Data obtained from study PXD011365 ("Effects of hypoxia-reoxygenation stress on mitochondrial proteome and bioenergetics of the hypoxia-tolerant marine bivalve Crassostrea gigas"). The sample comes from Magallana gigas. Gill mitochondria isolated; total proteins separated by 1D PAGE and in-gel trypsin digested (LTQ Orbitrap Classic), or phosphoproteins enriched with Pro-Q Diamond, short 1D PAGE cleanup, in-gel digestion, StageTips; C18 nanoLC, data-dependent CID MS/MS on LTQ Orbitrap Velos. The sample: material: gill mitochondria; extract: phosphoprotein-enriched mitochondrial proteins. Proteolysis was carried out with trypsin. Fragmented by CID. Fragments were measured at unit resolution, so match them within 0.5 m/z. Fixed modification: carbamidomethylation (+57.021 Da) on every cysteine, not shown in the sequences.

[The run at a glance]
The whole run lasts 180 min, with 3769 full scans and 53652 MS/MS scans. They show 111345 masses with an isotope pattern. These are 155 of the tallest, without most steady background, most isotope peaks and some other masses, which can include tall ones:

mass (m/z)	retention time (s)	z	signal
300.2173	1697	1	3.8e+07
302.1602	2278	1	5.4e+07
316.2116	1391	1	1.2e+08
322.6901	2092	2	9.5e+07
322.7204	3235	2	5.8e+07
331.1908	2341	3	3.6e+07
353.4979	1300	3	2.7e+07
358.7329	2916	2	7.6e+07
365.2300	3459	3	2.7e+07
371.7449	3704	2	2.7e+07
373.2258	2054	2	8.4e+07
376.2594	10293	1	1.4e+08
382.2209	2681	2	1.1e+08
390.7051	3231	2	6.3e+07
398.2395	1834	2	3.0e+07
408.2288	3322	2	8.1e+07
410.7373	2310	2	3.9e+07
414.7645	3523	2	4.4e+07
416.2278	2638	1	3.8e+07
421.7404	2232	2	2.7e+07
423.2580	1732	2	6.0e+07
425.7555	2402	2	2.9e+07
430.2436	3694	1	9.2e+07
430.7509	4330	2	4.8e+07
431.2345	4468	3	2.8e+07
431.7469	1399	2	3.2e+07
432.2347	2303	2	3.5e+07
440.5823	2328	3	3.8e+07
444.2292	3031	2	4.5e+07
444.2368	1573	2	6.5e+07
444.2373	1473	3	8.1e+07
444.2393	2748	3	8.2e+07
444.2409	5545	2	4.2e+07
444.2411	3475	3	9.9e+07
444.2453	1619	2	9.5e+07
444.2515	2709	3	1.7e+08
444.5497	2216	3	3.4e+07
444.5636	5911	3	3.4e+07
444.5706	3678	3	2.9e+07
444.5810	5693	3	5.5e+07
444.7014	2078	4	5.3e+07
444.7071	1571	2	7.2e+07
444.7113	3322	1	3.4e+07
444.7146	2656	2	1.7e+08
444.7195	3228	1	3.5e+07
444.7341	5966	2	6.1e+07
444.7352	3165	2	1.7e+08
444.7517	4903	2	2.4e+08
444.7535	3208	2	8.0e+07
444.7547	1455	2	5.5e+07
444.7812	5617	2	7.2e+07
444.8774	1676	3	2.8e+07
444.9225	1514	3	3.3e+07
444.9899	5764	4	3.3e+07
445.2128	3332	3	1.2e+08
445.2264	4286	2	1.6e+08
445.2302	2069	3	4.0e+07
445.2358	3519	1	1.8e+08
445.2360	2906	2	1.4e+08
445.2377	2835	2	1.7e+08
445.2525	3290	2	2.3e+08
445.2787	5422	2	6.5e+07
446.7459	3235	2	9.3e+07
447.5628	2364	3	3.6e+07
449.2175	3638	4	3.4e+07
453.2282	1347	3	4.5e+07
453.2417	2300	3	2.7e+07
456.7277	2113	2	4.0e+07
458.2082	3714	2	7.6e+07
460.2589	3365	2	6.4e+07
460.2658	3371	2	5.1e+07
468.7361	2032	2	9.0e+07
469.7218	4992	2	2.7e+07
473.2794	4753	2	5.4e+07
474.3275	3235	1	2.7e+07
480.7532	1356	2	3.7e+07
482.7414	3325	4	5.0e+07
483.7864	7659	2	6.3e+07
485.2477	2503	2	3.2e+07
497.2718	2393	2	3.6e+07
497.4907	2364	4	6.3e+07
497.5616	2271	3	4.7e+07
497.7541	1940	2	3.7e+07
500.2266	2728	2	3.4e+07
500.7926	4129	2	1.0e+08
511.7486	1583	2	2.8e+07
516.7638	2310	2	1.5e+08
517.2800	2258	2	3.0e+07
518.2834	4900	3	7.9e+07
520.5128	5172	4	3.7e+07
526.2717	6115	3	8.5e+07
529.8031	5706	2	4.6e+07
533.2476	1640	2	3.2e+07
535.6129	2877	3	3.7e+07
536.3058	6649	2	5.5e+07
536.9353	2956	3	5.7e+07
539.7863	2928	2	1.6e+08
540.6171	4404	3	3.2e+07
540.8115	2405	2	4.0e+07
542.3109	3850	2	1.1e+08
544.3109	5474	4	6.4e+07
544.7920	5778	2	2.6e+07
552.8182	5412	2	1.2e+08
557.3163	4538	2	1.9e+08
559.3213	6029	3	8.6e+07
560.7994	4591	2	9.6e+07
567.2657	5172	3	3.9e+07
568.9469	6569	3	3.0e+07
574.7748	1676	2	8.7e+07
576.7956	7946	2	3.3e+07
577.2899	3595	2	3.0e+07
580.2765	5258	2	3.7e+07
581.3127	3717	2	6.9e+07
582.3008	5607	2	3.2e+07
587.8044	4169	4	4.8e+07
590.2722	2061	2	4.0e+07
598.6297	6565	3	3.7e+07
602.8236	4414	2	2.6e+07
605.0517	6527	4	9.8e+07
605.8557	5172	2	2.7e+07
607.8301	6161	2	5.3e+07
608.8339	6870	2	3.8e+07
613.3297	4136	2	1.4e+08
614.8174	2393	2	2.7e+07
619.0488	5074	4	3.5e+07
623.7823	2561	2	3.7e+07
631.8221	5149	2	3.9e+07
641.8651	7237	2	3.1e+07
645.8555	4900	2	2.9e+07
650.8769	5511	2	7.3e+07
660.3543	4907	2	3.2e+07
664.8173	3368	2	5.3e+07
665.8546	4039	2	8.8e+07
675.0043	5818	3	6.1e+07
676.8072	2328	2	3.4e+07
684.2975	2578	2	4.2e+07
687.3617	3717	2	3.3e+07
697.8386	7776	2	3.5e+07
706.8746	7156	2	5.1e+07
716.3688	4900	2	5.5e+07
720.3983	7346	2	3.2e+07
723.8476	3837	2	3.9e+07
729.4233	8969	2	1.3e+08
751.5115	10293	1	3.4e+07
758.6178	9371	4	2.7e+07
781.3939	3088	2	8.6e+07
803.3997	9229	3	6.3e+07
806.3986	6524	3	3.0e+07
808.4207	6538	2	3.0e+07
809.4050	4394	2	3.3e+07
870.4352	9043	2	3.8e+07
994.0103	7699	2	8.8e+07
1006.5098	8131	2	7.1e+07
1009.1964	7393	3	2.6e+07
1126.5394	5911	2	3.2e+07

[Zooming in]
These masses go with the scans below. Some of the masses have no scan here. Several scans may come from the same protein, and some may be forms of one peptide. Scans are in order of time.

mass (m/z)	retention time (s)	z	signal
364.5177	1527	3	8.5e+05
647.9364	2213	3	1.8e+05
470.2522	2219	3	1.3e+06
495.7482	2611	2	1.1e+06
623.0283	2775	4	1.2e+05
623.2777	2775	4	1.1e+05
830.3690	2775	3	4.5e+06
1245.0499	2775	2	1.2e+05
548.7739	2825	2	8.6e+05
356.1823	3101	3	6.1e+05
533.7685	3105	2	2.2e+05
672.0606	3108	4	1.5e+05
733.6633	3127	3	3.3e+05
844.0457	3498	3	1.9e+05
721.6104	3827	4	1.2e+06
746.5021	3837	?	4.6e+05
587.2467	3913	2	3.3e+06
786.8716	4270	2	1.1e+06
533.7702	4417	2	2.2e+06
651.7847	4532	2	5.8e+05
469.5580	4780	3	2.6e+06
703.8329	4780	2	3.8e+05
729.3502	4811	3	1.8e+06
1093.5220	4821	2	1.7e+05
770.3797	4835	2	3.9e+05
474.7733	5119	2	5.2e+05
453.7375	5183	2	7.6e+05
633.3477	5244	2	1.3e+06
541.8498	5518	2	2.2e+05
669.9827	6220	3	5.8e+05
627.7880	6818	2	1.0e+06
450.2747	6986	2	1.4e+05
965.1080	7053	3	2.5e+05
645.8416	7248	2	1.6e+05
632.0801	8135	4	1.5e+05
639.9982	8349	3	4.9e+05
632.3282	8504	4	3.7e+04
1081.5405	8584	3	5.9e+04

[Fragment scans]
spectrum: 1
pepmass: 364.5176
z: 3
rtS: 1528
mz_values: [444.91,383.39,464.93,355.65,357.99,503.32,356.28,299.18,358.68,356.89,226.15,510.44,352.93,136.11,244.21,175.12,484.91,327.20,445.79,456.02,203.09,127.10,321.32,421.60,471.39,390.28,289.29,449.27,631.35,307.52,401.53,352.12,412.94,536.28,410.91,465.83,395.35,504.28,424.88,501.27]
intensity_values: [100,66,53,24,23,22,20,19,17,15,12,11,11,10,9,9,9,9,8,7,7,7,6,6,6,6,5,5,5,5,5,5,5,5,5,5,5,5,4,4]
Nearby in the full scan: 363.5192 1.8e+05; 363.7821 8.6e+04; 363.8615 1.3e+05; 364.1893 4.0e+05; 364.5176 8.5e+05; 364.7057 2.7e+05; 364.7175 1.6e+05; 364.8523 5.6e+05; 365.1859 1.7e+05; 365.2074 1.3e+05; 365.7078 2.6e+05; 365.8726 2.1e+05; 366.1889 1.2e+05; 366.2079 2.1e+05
Top candidate: YYTKYEPK (fairly high)
Assignments: 244.21 y2; 536.28 y4; 383.39 y6^2+; 464.93 y7^2+; 327.20 b2; 424.88 b6^2+; 226.15 y2-18; 356.28 y3-17; 299.18 a2; 358.68 p-18^3+; 136.11 Y immonium

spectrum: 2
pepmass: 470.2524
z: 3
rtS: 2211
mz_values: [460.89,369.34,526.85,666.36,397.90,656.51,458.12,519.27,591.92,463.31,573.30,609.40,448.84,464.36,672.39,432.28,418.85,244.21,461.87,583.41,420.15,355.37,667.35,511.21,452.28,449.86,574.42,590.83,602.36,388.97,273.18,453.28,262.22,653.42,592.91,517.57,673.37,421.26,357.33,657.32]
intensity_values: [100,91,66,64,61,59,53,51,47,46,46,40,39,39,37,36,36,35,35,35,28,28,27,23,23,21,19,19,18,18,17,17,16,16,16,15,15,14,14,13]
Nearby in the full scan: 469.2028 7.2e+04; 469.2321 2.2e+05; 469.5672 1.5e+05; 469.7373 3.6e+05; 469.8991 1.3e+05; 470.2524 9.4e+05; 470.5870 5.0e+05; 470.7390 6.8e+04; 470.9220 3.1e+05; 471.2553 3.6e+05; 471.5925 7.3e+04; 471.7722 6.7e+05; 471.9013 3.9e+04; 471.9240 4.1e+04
Top candidate: PERQPEVSEIPK (high)
Assignments: 244.21 y2; 357.33 y3; 573.30 y5; 672.39 y6; 591.92 y10^2+; 656.51 y11^2+; 511.21 b4; 369.34 b6^2+; 418.85 b7^2+; 526.85 b9^2+; 583.41 b10^2+; 574.42 y5 isotope; 673.37 y6 isotope

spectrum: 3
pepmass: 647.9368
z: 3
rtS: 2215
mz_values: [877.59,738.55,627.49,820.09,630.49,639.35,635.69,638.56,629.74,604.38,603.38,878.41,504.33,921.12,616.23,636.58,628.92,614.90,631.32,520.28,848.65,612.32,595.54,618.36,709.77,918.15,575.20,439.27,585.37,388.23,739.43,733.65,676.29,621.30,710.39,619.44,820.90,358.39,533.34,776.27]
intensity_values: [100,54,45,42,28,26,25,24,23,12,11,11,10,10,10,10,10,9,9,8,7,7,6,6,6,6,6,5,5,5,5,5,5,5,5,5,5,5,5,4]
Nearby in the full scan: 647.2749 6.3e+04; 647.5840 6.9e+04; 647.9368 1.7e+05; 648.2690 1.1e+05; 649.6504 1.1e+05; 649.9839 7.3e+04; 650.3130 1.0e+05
Top candidate: TSDYGDDDQDDVPSEKR (high)
Assignments: 616.23 y5; 709.77 y12^2+; 738.55 y13^2+; 820.09 y14^2+; 877.59 y15^2+; 921.12 y16^2+; 639.35 b6; 621.30 b6-18

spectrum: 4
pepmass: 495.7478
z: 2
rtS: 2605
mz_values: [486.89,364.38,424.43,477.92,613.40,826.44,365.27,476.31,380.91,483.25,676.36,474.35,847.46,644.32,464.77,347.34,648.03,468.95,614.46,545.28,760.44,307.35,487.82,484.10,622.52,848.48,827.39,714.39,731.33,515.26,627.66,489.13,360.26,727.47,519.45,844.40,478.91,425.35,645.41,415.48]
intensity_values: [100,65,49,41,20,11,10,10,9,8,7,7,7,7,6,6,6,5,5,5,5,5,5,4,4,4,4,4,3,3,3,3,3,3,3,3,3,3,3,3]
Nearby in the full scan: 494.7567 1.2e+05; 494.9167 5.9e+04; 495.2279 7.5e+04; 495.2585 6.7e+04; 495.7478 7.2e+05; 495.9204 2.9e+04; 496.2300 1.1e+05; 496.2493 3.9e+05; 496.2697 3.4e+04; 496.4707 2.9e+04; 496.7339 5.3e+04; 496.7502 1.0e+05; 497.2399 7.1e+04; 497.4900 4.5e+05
Top candidate: (ac)-TSFHESIK (high)
Assignments: 347.34 y3; 476.31 y4; 613.40 y5; 760.44 y6; 380.91 y6^2+; 847.46 y7; 424.43 y7^2+; 515.26 b4; 644.32 b5; 731.33 b6; 844.40 b7; 360.26 b3-18; 826.44 b7-18; 486.89 p-18^2+; 614.46 y5 isotope; 645.41 b5 isotope; 827.39 b7-18 isotope; 848.48 y7 isotope

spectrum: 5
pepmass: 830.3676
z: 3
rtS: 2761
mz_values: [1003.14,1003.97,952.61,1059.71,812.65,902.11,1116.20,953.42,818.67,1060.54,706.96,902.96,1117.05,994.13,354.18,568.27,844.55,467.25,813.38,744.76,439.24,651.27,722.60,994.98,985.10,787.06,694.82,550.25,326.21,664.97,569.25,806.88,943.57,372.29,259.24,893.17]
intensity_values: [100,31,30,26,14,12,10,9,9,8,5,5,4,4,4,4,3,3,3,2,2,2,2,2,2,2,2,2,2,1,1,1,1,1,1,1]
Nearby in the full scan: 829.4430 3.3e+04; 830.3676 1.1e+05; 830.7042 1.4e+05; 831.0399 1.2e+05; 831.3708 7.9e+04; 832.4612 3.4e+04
Top candidate: EEIITTDDEDTSNNNSVSGSHPK (fairly high)
Assignments: 844.55 y16^2+; 902.11 y17^2+; 952.61 y18^2+; 1003.14 y19^2+; 1059.71 y20^2+; 706.96 y20^3+; 1116.20 y21^2+; 994.13 y19-18^2+; 354.18 b3-18; 467.25 b4-18; 568.27 b5-18; 569.25 b5-18 isotope

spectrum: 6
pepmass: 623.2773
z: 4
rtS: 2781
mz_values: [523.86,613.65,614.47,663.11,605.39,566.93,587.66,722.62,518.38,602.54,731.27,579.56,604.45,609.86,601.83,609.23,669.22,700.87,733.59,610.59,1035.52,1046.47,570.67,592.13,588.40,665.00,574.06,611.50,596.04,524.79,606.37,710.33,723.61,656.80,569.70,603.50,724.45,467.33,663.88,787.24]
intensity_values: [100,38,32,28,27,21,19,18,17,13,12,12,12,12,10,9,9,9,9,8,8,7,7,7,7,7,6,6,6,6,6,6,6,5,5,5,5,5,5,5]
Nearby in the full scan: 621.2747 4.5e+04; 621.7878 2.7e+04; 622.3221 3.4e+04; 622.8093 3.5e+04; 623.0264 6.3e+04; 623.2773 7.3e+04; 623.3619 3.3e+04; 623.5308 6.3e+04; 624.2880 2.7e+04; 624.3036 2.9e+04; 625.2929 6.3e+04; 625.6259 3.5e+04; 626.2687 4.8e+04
Top candidate: EEIITTDDEDTSNNNSVSGSHPK isolated at M+1 (medium)
Assignments: 665.00 y13^2+; 722.62 y14^2+; 601.83 y17^3+; 1046.47 b9; 523.86 b9^2+; 605.39 y12-18^2+; 467.33 b4-18; 669.22 y19^3+ or b6-18

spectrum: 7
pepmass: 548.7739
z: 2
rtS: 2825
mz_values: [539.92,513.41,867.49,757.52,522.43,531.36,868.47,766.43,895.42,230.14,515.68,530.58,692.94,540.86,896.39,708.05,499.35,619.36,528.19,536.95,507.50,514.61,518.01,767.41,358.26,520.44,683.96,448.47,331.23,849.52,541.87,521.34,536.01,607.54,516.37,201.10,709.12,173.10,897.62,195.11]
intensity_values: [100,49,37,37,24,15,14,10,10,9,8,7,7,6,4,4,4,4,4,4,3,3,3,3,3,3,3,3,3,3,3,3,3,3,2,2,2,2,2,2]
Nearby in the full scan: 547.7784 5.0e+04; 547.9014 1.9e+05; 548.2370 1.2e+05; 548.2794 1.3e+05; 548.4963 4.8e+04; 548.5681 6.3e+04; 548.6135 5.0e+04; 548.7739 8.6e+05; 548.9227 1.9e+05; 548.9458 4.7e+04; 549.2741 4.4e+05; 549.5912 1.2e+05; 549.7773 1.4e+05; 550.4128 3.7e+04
Top candidate: unidentified

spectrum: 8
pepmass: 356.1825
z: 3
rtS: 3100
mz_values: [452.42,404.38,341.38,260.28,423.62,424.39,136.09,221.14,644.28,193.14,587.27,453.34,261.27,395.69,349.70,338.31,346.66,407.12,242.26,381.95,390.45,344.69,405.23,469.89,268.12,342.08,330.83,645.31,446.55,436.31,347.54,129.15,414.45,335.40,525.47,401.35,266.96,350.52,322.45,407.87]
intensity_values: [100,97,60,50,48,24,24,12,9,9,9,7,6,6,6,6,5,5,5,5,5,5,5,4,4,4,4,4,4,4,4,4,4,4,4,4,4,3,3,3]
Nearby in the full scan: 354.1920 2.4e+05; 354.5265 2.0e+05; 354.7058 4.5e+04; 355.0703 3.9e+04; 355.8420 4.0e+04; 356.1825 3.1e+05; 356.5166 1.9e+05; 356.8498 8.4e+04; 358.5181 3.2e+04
Top candidate: YGWREDLK (high)
Assignments: 260.28 y2; 330.83 y5^2+; 423.62 y6^2+; 452.42 y7^2+; 221.14 b2; 407.12 b3; 346.66 b5^2+; 404.38 b6^2+; 129.15 y1-18; 242.26 y2-18; 193.14 a2; 136.09 Y immonium

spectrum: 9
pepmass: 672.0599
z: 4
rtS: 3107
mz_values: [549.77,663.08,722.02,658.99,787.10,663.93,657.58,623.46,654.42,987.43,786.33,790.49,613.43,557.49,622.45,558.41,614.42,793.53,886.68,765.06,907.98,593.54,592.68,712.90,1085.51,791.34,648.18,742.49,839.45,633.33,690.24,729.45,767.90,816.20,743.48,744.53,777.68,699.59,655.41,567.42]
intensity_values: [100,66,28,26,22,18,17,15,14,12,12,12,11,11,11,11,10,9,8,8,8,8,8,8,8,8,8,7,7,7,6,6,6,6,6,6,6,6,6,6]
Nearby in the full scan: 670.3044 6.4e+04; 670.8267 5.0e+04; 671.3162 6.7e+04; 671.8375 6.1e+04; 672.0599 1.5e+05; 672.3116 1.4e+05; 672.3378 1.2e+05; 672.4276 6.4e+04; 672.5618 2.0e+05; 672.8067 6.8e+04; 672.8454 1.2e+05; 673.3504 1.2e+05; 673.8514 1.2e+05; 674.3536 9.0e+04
Top candidate: KQQEVEEDQEEEAEEVDGVPGRR (fairly high)
Assignments: 557.49 y10^2+; 657.58 y12^2+; 722.02 y13^2+; 786.33 y14^2+; 907.98 y16^2+; 613.43 b5; 622.45 b10^2+; 787.10 b13^2+; 623.46 y6-18

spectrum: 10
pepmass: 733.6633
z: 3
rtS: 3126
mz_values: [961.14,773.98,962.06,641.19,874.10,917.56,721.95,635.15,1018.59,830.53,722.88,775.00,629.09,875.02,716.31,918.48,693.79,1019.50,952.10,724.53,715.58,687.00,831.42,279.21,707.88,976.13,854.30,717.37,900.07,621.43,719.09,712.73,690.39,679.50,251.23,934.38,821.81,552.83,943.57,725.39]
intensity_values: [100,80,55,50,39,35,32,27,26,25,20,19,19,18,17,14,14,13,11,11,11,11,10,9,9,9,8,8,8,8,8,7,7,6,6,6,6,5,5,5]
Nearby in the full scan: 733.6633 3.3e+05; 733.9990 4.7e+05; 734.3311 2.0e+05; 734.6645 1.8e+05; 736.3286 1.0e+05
Top candidate: YDSSSISSMHSYHSLQNQK (high)
Assignments: 854.30 y7; 552.83 y9^2+; 621.43 y10^2+; 687.00 y11^2+; 773.98 y13^2+; 830.53 y14^2+; 874.10 y15^2+; 917.56 y16^2+; 961.14 y17^2+; 641.19 y17^3+; 279.21 b2; 952.10 y17-18^2+; 251.23 a2; 635.15 b6-18 or y17-18^3+

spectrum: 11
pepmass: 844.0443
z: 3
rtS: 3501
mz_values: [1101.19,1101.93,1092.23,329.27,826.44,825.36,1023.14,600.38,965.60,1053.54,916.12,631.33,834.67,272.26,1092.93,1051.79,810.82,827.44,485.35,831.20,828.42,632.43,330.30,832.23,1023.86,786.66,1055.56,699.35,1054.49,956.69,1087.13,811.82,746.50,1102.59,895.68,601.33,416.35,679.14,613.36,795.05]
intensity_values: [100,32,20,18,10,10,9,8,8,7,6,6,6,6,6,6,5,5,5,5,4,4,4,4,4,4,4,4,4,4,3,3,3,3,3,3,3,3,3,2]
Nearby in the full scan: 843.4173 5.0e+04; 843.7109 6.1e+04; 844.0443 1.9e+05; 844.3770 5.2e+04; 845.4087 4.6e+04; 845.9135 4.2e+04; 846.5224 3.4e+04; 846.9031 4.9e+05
Top candidate: KQQEVEEDQEEEAEEVDGVPGR isolated at M+1 (fairly high)
Assignments: 329.27 y3; 485.35 y5; 600.38 y6; 613.36 b5; 916.12 b15^2+; 965.60 b16^2+; 1023.14 b17^2+; 1051.79 b18^2+; 1101.19 b19^2+; 1092.23 b19-18^2+; 601.33 y6 isotope

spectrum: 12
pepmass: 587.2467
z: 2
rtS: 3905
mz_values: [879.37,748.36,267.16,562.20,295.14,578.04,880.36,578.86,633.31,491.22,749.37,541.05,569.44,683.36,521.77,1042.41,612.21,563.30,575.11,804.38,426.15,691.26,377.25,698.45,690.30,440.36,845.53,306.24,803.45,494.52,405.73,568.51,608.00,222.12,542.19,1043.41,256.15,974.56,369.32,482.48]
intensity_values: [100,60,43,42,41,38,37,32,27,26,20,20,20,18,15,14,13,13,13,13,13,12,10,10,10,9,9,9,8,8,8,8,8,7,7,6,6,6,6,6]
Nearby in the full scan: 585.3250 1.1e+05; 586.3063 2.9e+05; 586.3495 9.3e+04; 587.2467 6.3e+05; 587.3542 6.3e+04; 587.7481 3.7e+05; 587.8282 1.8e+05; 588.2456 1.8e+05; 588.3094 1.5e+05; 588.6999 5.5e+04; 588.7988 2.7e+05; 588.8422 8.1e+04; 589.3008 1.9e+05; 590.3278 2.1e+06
Top candidate: MYMDAANAMR (high)
Assignments: 306.24 y2; 377.25 y3; 491.22 y4; 562.20 y5; 633.31 y6; 748.36 y7; 879.37 y8; 440.36 y8^2+; 1042.41 y9; 521.77 y9^2+; 295.14 b2; 426.15 b3; 541.05 b4; 612.21 b5; 683.36 b6; 267.16 a2; 578.04 p-18^2+; 542.19 b4 isotope; 563.30 y5 isotope; 749.37 y7 isotope; 880.36 y8 isotope; 1043.41 y9 isotope

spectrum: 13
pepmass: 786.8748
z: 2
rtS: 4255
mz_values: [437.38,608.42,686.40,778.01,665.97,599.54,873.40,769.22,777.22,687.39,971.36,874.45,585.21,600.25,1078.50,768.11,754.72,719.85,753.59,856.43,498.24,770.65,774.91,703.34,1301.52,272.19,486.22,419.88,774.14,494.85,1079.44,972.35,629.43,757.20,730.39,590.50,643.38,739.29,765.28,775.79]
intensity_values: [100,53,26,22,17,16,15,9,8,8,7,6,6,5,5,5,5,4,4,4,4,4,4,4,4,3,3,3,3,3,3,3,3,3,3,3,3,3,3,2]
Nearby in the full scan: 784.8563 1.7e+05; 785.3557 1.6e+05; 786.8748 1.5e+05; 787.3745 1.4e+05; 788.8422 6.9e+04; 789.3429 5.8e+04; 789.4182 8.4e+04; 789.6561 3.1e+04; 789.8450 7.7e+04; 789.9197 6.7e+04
Top candidate: (ac)-AEDQVDGLGMSRPR (high)
Assignments: 272.19 y2; 703.34 y6; 873.40 y8; 437.38 y8^2+; 494.85 y9^2+; 608.42 y11^2+; 665.97 y12^2+; 730.39 y13^2+; 486.22 b4; 585.21 b5; 757.20 b7; 1301.52 b12; 498.24 y4-17; 629.43 y5-17; 686.40 y6-17; 856.43 y8-17; 971.36 y9-17; 599.54 y11-18^2+; 739.29 b7-18; 778.01 p-18^2+; 687.39 y6-17 isotope; 874.45 y8 isotope; 972.35 y9-17 isotope

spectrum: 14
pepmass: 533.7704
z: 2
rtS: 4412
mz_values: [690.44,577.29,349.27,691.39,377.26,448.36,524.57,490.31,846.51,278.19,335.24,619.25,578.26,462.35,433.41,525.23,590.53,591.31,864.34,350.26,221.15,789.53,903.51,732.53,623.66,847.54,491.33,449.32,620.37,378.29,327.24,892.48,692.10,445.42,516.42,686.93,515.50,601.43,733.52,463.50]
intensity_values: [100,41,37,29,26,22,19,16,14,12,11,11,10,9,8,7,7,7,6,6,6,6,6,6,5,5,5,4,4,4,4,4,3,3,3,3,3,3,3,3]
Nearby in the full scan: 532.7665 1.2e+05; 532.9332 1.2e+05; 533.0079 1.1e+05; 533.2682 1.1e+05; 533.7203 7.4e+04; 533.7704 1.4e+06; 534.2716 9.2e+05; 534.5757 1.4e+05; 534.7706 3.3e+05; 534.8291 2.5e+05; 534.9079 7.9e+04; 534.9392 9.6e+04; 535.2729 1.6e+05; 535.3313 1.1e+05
Top candidate: YGGVLELCR (high)
Assignments: 335.24 y2; 448.36 y3; 577.29 y4; 690.44 y5; 789.53 y6; 846.51 y7; 903.51 y8; 221.15 b2; 278.19 b3; 377.26 b4; 490.31 b5; 619.25 b6; 732.53 b7; 892.48 b8; 601.43 b6-18; 349.27 a4; 462.35 a5; 378.29 b4 isotope; 449.32 y3 isotope; 491.33 b5 isotope; 578.26 y4 isotope; 620.37 b6 isotope; 691.39 y5 isotope; 733.52 b7 isotope; 847.54 y7 isotope

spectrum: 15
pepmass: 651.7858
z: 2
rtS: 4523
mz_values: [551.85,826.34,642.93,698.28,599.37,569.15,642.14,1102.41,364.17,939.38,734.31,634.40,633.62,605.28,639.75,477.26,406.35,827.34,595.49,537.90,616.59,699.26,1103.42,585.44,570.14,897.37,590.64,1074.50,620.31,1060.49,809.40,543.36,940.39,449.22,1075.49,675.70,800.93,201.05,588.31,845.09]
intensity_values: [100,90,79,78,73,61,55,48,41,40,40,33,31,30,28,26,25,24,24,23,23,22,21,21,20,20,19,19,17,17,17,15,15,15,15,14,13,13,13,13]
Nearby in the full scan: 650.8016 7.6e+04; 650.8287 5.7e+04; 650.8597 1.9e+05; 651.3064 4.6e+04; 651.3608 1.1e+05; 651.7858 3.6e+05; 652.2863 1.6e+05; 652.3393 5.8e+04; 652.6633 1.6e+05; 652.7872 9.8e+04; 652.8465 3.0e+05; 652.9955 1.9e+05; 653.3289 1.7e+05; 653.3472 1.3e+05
Top candidate: AEYLQEYYHS (high)
Assignments: 406.35 y3; 569.15 y4; 698.28 y5; 826.34 y6; 939.38 y7; 1102.41 y8; 551.85 y8^2+; 616.59 y9^2+; 201.05 b2; 364.17 b3; 477.26 b4; 605.28 b5; 734.31 b6; 897.37 b7; 1060.49 b8; 599.37 b9^2+; 809.40 y6-17; 588.31 b5-17; 449.22 a4; 642.93 p-18^2+; 570.14 y4 isotope; 699.26 y5 isotope; 827.34 y6 isotope; 940.39 y7 isotope; 1103.42 y8 isotope

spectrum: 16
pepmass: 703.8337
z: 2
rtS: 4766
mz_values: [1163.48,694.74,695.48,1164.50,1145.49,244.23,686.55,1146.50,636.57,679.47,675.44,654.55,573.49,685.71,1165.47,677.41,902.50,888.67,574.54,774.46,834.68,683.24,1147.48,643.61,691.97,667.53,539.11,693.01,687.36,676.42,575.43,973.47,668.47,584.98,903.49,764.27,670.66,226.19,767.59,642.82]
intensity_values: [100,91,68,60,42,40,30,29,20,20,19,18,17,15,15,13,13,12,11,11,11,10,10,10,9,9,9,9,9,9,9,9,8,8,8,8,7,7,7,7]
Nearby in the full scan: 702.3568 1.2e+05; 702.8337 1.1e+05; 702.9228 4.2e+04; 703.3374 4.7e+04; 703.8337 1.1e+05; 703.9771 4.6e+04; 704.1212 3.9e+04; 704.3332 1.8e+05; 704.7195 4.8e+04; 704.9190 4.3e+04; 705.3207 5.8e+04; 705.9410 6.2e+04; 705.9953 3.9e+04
Top candidate: EEFSFGHTLDPK (fairly high)
Assignments: 244.23 y2; 573.49 y5; 767.59 y7; 834.68 b7; 1163.48 b10; 226.19 y2-18; 679.47 b6-18; 1145.49 b10-18; 694.74 p-18^2+; 1146.50 b10-18 isotope; 1164.50 b10 isotope

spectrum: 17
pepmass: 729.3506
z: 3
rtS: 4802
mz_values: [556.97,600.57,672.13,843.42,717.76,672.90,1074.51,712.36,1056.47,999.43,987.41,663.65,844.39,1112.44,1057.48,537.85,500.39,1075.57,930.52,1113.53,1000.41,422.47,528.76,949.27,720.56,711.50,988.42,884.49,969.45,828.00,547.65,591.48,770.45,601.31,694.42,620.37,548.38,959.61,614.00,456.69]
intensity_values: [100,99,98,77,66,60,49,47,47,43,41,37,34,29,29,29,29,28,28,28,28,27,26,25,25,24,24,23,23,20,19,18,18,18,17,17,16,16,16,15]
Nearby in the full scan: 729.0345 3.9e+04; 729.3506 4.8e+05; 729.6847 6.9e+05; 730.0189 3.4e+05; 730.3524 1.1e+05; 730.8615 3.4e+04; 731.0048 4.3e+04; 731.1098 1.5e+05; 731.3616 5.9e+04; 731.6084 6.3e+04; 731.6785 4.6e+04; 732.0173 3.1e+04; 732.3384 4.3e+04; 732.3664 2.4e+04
Top candidate: HLYTSPNEGISGSPVDLEDR (high)
Assignments: 843.42 y7; 422.47 y7^2+; 930.52 y8; 987.41 y9; 1074.51 y10; 537.85 y10^2+; 999.43 b9; 500.39 b9^2+; 1112.44 b10; 556.97 b10^2+; 600.57 b11^2+; 672.13 b13^2+; 770.45 b15^2+; 828.00 b16^2+; 884.49 b17^2+; 949.27 b18^2+; 969.45 y9-18; 528.76 y10-18^2+; 959.61 y18-18^2+; 591.48 b11-18^2+; 844.39 y7 isotope; 988.42 y9 isotope; 1000.41 b9 isotope; 1075.57 y10 isotope

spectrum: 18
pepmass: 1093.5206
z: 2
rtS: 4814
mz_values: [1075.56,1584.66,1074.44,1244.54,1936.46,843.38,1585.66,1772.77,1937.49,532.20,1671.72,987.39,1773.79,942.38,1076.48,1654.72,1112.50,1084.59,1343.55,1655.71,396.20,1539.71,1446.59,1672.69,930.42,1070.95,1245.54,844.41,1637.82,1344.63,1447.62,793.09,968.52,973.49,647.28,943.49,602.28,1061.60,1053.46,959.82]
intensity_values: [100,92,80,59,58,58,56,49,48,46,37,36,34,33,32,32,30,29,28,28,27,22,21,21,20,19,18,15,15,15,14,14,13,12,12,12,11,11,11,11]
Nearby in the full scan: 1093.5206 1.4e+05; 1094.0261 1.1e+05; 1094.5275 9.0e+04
The same neutral mass as scan 17, at another charge and at about the same time. Shared peaks include that scan's b10, y7, y8, y9 and y10.
Top candidate: HLYTSPNEGISGSPVDLEDR (high)
Assignments: 532.20 y4; 647.28 y5; 843.38 y7; 930.42 y8; 987.39 y9; 1074.44 y10; 1244.54 y12; 1584.66 y15; 793.09 y15^2+; 1671.72 y16; 1772.77 y17; 968.52 y18^2+; 602.28 b5; 942.38 b8; 1112.50 b10; 1343.55 b13; 1539.71 b15; 1654.72 b16; 396.20 b3-18; 1637.82 b16-17; 1084.59 p-18^2+; 844.41 y7 isotope; 943.49 b8 isotope; 1245.54 y12 isotope; 1344.63 b13 isotope; 1585.66 y15 isotope; 1655.71 b16 isotope; 1672.69 y16 isotope; 1773.79 y17 isotope

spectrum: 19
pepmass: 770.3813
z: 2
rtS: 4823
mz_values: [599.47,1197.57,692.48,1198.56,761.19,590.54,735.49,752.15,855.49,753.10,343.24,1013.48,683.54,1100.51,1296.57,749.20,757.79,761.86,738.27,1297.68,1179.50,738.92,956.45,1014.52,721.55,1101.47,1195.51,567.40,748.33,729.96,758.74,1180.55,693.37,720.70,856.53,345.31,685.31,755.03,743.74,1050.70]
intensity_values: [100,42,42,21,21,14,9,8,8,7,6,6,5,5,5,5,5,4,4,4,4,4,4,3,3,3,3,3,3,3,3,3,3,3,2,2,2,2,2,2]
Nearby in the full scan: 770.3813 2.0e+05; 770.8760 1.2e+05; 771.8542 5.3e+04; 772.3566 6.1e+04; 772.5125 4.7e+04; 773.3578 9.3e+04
Top candidate: VGWPSGTYSM(ox)ITPK (high)
Assignments: 345.31 y3; 855.49 y7; 956.45 y8; 1013.48 y9; 1100.51 y10; 1197.57 y11; 599.47 y11^2+; 343.24 b3; 685.31 b7; 1195.51 b11; 1296.57 b12; 1179.50 y11-18; 590.54 y11-18^2+; 692.48 y6 or y12^2+; 761.19 p-18^2+; 856.53 y7 isotope; 1014.52 y9 isotope; 1101.47 y10 isotope; 1198.56 y11 isotope; 1297.68 b12 isotope

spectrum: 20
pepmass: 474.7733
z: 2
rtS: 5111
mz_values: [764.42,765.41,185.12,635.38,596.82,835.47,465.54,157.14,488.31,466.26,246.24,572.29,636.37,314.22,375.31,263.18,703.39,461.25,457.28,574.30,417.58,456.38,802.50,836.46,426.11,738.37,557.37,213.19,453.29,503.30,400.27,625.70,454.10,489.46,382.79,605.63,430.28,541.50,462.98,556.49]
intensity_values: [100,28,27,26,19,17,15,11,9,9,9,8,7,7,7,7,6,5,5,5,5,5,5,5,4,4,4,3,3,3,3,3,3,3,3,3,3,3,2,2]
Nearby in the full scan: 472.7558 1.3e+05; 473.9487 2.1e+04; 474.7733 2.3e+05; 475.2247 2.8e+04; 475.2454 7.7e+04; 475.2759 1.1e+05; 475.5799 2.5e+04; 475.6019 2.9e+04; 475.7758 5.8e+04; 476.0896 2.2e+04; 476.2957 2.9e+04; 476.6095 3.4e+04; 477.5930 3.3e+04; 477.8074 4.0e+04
Top candidate: LAEFLEVK (high)
Assignments: 246.24 y2; 375.31 y3; 488.31 y4; 635.38 y5; 764.42 y6; 382.79 y6^2+; 835.47 y7; 185.12 b2; 314.22 b3; 461.25 b4; 574.30 b5; 703.39 b6; 802.50 b7; 157.14 a2; 465.54 p-18^2+; 489.46 y4 isotope; 636.37 y5 isotope; 765.41 y6 isotope; 836.46 y7 isotope

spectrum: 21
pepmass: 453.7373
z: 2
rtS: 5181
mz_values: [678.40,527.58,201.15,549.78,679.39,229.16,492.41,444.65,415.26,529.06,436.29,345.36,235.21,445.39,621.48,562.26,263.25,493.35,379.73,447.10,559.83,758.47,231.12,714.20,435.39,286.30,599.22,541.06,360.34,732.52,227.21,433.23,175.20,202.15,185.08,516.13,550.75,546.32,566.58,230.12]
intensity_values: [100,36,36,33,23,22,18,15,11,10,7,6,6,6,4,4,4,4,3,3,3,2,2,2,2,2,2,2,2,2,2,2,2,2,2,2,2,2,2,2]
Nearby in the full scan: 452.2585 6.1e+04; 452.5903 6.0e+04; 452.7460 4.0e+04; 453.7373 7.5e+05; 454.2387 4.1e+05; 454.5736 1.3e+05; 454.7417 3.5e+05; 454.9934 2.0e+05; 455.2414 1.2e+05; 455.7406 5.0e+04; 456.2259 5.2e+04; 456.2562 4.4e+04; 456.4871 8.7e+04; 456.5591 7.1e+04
Top candidate: DIGEFGIR (high)
Assignments: 175.20 y1; 345.36 y3; 492.41 y4; 621.48 y5; 678.40 y6; 229.16 b2; 286.30 b3; 415.26 b4; 562.26 b5; 732.52 b7; 201.15 a2; 444.65 p-18^2+; 493.35 y4 isotope; 679.39 y6 isotope

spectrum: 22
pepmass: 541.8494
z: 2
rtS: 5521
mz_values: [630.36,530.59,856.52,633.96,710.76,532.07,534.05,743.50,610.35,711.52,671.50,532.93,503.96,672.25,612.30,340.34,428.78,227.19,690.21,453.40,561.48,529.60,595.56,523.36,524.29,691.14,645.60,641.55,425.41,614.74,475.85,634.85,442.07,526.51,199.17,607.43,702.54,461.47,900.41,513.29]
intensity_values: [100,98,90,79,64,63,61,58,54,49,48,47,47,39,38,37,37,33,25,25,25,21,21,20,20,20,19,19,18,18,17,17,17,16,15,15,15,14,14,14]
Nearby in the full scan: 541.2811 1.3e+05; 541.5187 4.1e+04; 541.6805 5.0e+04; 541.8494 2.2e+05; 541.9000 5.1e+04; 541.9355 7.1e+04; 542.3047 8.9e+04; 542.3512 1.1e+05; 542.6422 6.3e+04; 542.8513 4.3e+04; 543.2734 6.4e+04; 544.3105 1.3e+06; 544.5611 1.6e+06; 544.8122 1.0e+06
Top candidate: ILLIGQIGAGK (fairly high)
Assignments: 630.36 y7; 743.50 y8; 856.52 y9; 428.78 y9^2+; 227.19 b2; 340.34 b3; 453.40 b4; 199.17 a2; 425.41 a4

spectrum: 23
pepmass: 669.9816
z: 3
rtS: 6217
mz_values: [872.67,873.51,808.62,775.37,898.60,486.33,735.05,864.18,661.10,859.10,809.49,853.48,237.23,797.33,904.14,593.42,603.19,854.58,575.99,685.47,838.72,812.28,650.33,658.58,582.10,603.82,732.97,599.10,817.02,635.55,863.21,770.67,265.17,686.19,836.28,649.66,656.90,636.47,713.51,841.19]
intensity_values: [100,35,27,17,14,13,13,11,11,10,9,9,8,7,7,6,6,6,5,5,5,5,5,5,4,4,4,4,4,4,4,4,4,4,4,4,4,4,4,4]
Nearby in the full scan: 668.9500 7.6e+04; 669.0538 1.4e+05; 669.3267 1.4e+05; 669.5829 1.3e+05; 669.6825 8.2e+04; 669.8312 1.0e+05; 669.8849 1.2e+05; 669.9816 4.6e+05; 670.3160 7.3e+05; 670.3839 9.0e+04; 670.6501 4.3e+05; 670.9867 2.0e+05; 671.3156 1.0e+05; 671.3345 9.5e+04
Top candidate: TYQFVALSKEDYDDWK (high)
Assignments: 841.19 y6; 593.42 y9^2+; 685.47 y11^2+; 735.05 y12^2+; 808.62 y13^2+; 872.67 y14^2+; 265.17 b2; 237.23 a2

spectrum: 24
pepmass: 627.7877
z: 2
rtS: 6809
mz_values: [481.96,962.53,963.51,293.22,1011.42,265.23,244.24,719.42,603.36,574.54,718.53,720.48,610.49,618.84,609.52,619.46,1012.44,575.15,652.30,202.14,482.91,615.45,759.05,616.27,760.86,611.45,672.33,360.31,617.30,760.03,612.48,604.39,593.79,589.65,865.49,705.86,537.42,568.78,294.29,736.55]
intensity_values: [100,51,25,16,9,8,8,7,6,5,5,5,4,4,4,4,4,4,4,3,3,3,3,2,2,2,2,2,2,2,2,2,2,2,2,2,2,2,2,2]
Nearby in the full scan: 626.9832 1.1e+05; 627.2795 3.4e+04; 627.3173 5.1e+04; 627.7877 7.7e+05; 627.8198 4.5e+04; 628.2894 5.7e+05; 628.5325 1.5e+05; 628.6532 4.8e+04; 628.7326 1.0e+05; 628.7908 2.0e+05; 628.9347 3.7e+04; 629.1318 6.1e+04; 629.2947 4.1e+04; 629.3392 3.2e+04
Top candidate: YEPFDPFDPK (high)
Assignments: 244.24 y2; 603.36 y5; 718.53 y6; 962.53 y8; 481.96 y8^2+; 293.22 b2; 652.30 b5; 1011.42 b8; 265.23 a2; 618.84 p-18^2+; 604.39 y5 isotope; 963.51 y8 isotope; 1012.44 b8 isotope

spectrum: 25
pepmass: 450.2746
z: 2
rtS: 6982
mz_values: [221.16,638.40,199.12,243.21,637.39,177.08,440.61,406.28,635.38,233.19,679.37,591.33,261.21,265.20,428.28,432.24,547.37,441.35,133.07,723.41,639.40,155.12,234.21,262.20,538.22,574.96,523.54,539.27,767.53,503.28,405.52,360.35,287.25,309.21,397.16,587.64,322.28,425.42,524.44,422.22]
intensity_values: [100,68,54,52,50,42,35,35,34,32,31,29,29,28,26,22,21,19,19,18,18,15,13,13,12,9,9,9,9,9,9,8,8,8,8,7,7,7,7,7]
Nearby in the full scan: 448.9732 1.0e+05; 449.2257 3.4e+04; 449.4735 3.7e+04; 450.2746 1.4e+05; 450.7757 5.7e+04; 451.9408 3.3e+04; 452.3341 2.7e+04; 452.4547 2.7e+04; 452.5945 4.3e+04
Top candidate: not identified

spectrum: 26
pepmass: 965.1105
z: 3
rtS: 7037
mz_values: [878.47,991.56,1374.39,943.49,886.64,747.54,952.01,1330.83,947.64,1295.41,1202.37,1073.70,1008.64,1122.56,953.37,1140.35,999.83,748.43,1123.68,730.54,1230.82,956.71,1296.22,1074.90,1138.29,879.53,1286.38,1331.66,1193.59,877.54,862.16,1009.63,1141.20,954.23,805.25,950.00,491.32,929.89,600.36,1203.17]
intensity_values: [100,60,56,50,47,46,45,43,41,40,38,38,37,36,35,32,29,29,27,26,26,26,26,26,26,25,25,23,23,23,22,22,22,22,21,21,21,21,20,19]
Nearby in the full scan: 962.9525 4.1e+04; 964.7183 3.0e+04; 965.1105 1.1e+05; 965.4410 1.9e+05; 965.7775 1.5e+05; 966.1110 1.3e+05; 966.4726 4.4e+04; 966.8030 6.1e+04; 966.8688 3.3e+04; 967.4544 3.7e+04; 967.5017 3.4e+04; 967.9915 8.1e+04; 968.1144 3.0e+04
Top candidate: YEYNGPRDETGIVNYMIMQQGEASK (high)
Assignments: 491.32 y5; 747.54 y7; 878.47 y8; 991.56 y9; 1122.56 y10; 950.00 y17^2+; 805.25 b14^2+; 886.64 b15^2+; 952.01 b16^2+; 1008.64 b17^2+; 1138.29 b19^2+; 1202.37 b20^2+; 1230.82 b21^2+; 1295.41 b22^2+; 1330.83 b23^2+; 1374.39 b24^2+; 730.54 y7-17; 877.54 b15-18^2+; 1286.38 b22-18^2+; 748.43 y7 isotope; 879.53 y8 isotope; 1123.68 y10 isotope

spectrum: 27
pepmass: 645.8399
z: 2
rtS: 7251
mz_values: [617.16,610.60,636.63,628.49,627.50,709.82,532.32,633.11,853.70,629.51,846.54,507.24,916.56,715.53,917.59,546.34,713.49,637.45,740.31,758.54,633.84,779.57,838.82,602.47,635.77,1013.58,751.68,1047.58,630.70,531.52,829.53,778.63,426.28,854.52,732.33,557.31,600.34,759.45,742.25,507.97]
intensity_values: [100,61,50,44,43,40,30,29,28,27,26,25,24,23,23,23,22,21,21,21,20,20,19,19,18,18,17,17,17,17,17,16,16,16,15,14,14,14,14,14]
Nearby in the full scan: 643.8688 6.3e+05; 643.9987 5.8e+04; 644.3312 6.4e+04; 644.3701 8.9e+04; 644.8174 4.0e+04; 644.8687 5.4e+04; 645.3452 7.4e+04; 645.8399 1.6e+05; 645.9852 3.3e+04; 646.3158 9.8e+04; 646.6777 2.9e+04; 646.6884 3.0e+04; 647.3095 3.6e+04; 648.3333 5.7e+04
Top candidate: NEMSAILSALNK (high)
Assignments: 532.32 y5; 758.54 y7; 829.53 y8; 916.56 y9; 1047.58 y10; 846.54 b8; 1013.58 b10-17; 636.63 p-18^2+

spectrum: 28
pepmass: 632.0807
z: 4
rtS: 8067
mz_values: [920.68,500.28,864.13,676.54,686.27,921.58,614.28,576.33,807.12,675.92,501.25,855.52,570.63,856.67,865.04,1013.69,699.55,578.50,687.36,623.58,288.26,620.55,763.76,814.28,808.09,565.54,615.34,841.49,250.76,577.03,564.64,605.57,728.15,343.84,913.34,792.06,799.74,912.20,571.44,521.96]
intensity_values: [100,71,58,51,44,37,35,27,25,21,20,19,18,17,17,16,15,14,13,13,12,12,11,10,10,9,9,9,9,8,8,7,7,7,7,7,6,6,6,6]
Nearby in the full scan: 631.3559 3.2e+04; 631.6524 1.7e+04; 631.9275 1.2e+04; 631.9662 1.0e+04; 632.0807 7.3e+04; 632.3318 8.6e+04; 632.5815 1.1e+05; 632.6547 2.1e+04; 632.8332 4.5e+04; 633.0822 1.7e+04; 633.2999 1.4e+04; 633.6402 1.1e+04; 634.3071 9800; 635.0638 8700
Top candidate: IRDENGEVSQELLDKIWPDLR (high)
Assignments: 288.26 y2; 500.28 y4; 250.76 y4^2+; 686.27 y5; 343.84 y5^2+; 521.96 y8^2+; 578.50 y9^2+; 699.55 y11^2+; 763.76 y12^2+; 807.12 y13^2+; 814.28 b7; 913.34 b8; 564.64 b10^2+; 799.74 b14^2+; 864.13 b15^2+; 576.33 b15^3+; 920.68 b16^2+; 1013.69 b17^2+; 614.28 b16^3+ or y15^3+; 501.25 y4 isotope; 687.36 y5 isotope

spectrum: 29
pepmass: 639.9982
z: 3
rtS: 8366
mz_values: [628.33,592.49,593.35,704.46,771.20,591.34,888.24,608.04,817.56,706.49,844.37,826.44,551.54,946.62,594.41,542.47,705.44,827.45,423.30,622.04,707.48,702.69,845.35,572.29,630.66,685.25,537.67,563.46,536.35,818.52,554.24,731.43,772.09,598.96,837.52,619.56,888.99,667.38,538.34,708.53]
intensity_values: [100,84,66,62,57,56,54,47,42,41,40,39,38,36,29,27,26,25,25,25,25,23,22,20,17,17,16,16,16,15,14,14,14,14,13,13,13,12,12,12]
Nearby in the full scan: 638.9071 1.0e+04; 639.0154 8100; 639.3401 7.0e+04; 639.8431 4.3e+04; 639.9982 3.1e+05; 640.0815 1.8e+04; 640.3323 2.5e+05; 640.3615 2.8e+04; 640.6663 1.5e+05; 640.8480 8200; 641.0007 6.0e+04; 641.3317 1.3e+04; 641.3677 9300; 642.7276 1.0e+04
Top candidate: (ac)-TSFHESIKELISEVEK (high)
Assignments: 591.34 y5; 704.46 y6; 817.56 y7; 946.62 y8; 702.69 y12^2+; 771.20 y13^2+; 888.24 y15^2+; 592.49 y15^3+; 731.43 b6; 551.54 b9^2+; 608.04 b10^2+; 826.44 b7-18; 598.96 b10-18^2+; 844.37 b7 or y14^2+; 705.44 y6 isotope; 818.52 y7 isotope; 827.45 b7-18 isotope

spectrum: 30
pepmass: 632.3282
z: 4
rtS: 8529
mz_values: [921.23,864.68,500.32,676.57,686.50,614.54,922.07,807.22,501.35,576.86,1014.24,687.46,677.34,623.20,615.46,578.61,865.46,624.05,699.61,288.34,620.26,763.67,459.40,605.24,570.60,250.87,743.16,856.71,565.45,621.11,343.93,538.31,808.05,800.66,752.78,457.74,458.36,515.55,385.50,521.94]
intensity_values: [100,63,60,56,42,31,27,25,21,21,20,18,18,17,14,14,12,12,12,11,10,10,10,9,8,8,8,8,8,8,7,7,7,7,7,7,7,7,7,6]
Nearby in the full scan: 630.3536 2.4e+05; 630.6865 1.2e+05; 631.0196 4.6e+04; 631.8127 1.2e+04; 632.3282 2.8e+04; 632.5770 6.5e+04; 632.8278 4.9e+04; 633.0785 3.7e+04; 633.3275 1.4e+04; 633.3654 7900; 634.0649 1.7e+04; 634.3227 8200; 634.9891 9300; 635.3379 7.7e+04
Against scan 28, this peptide measures about 0.99 Da heavier. Shared peaks include that scan's y2, y4, y4^2+, y8^2+, y9^2+, y11^2+, y12^2+ and y13^2+.
Top candidate: IRDEN(deam)GEVSQELLDKIWPDLR (fairly high)
Assignments: 288.34 y2; 500.32 y4; 250.87 y4^2+; 521.94 y8^2+; 578.61 y9^2+; 699.61 y11^2+; 763.67 y12^2+; 807.22 y13^2+; 856.71 y14^2+; 457.74 b8^2+; 565.45 b10^2+; 743.16 b13^2+; 800.66 b14^2+; 864.68 b15^2+; 576.86 b15^3+; 1014.24 b17^2+; 676.57 b17^3+; 614.54 y15^3+ or b16^3+; 686.50 y5 or b6; 921.23 y15^2+ or b16^2+

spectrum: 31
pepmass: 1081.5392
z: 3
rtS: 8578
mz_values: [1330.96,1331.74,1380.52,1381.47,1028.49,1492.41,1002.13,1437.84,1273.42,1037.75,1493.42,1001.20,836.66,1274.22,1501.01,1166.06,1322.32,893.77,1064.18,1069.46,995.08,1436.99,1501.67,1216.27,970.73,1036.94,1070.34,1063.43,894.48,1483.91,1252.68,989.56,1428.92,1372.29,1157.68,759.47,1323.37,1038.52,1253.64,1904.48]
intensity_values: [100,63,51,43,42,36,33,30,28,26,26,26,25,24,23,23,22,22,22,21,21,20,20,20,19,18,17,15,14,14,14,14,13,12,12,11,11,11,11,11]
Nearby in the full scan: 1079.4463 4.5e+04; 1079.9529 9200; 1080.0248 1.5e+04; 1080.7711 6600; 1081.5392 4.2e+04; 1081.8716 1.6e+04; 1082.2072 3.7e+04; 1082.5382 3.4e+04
Top candidate: LQQLVDNTQEASEN(deam)GWQALIDEDRLLSR (medium)
Assignments: 759.47 y6; 1428.92 y12; 836.66 y14^2+; 893.77 y15^2+; 1002.13 y17^2+; 1037.75 y18^2+; 1166.06 y20^2+; 1273.42 y22^2+; 1330.96 y23^2+; 1380.52 y24^2+; 1501.67 y26^2+; 1064.18 b19^2+; 1028.49 y18-18^2+; 1322.32 y23-18^2+; 1492.41 y26-18^2+

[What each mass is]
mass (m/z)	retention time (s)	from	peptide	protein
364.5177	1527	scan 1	YYTKYEPK	Protein disulfide-isomerase (K1QCC9)
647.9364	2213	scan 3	TSDYGDDDQDDVPSEKR	Uncharacterized protein (A0A8W8N095)
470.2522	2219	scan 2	PERQPEVSEIPK	Uncharacterized protein (A0A8W8KRI6)
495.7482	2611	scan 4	(ac)-TSFHESIK	Src kinase-associated phosphoprotein 2-A (K1P942)
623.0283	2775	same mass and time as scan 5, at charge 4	EEIITTDDEDTSNNNSVSGSHPK	Apextrin C-terminal domain-containing protein (A0A8W8LM76)
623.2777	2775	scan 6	EEIITTDDEDTSNNNSVSGSHPK isolated at M+1 (uncertain)	Apextrin C-terminal domain-containing protein (A0A8W8LM76), if the peptide is right
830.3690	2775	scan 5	EEIITTDDEDTSNNNSVSGSHPK	Apextrin C-terminal domain-containing protein (A0A8W8LM76)
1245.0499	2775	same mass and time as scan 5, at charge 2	EEIITTDDEDTSNNNSVSGSHPK	Apextrin C-terminal domain-containing protein (A0A8W8LM76)
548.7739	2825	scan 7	not assigned	-
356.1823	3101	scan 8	YGWREDLK	Uncharacterized protein (A0A8W8KRI6)
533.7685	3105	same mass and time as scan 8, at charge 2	YGWREDLK	Uncharacterized protein (A0A8W8KRI6)
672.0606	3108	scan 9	KQQEVEEDQEEEAEEVDGVPGRR	Calcium-transporting ATPase (A0A8W8LZZ6)
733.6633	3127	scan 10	YDSSSISSMHSYHSLQNQK	Calcium-transporting ATPase (A0A8W8LZZ6)
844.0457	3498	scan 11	KQQEVEEDQEEEAEEVDGVPGR isolated at M+1	Calcium-transporting ATPase (A0A8W8LZZ6)
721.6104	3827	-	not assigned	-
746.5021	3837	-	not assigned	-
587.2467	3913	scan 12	MYMDAANAMR	Protein disulfide-isomerase (K1QCC9)
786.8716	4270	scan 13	(ac)-AEDQVDGLGMSRPR	a variant or close relative of Calcium-transporting ATPase (A0A8W8LZZ6)
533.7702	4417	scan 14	YGGVLELCR	Calcium-transporting ATPase (A0A8W8LZZ6)
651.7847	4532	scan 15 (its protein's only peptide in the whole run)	AEYLQEYYHS	Large ribosomal subunit protein uL15m (A0A8W8NXE1) (rests on one peptide)
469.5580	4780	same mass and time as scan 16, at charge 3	EEFSFGHTLDPK	Protein disulfide-isomerase (K1QCC9)
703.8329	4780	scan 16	EEFSFGHTLDPK	Protein disulfide-isomerase (K1QCC9)
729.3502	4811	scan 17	HLYTSPNEGISGSPVDLEDR	Calcium-transporting ATPase (A0A8W8LZZ6)
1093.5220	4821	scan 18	HLYTSPNEGISGSPVDLEDR	Calcium-transporting ATPase (A0A8W8LZZ6)
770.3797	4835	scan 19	VGWPSGTYSM(ox)ITPK	Apextrin C-terminal domain-containing protein (A0A8W8LM76)
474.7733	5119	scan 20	LAEFLEVK	Sulfotransferase 1C4 (K1PR19)
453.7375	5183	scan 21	DIGEFGIR	3-hydroxyacyl-CoA dehydrogenase type-2 (A0A8W8LL77)
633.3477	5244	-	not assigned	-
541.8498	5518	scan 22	ILLIGQIGAGK	Interferon-induced protein 44-like protein (K1Q3Y8)
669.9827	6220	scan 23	TYQFVALSKEDYDDWK	Src kinase-associated phosphoprotein 2-A (K1P942)
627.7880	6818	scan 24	YEPFDPFDPK	Uncharacterized protein (A0A8W8KRI6)
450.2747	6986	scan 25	not assigned	-
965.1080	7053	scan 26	YEYNGPRDETGIVNYMIMQQGEASK	Protein disulfide-isomerase (K1QCC9)
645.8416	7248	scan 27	NEMSAILSALNK	EF-hand domain-containing protein (A0A8W8LZ91)
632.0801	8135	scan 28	IRDENGEVSQELLDKIWPDLR	Calcium-transporting ATPase (A0A8W8LZZ6)
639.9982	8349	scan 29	(ac)-TSFHESIKELISEVEK	Src kinase-associated phosphoprotein 2-A (K1P942)
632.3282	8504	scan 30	IRDEN(deam)GEVSQELLDKIWPDLR	Calcium-transporting ATPase (A0A8W8LZZ6)
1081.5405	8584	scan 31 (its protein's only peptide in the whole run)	LQQLVDNTQEASEN(deam)GWQALIDEDRLLSR (uncertain)	Sarcolemmal membrane-associated protein (A0A8W8M6G1), if the peptide is right (rests on one peptide)

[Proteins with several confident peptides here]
- Scans 1, 12, 16 and 26: 4 peptides of Protein disulfide-isomerase (CGI_10019057, K1QCC9, Magallana gigas). These scans cover residues 243-267, 300-321 and 341-348 of its 622 residues.
- Scans 2, 8 and 24: 3 peptides of Uncharacterized protein (A0A8W8KRI6, Magallana gigas). These scans cover residues 3-14, 30-37 and 68-77 of its 170 residues.
- Scans 4, 23 and 29: 3 peptides of Src kinase-associated phosphoprotein 2-A (CGI_10017713, K1P942, Magallana gigas). These scans cover residues 16-31 and 201-216 of its 510 residues.
- Scans 5 and 19: 2 peptides of Apextrin C-terminal domain-containing protein (A0A8W8LM76, Magallana gigas). These scans cover residues 21-34 and 182-204 of its 219 residues. Scan 6 may belong here too.
- Scans 9, 10, 11, 13, 14, 17, 18, 28 and 30: 7 peptides of Calcium-transporting ATPase (A0A8W8LZZ6, Magallana gigas) or of its close relatives.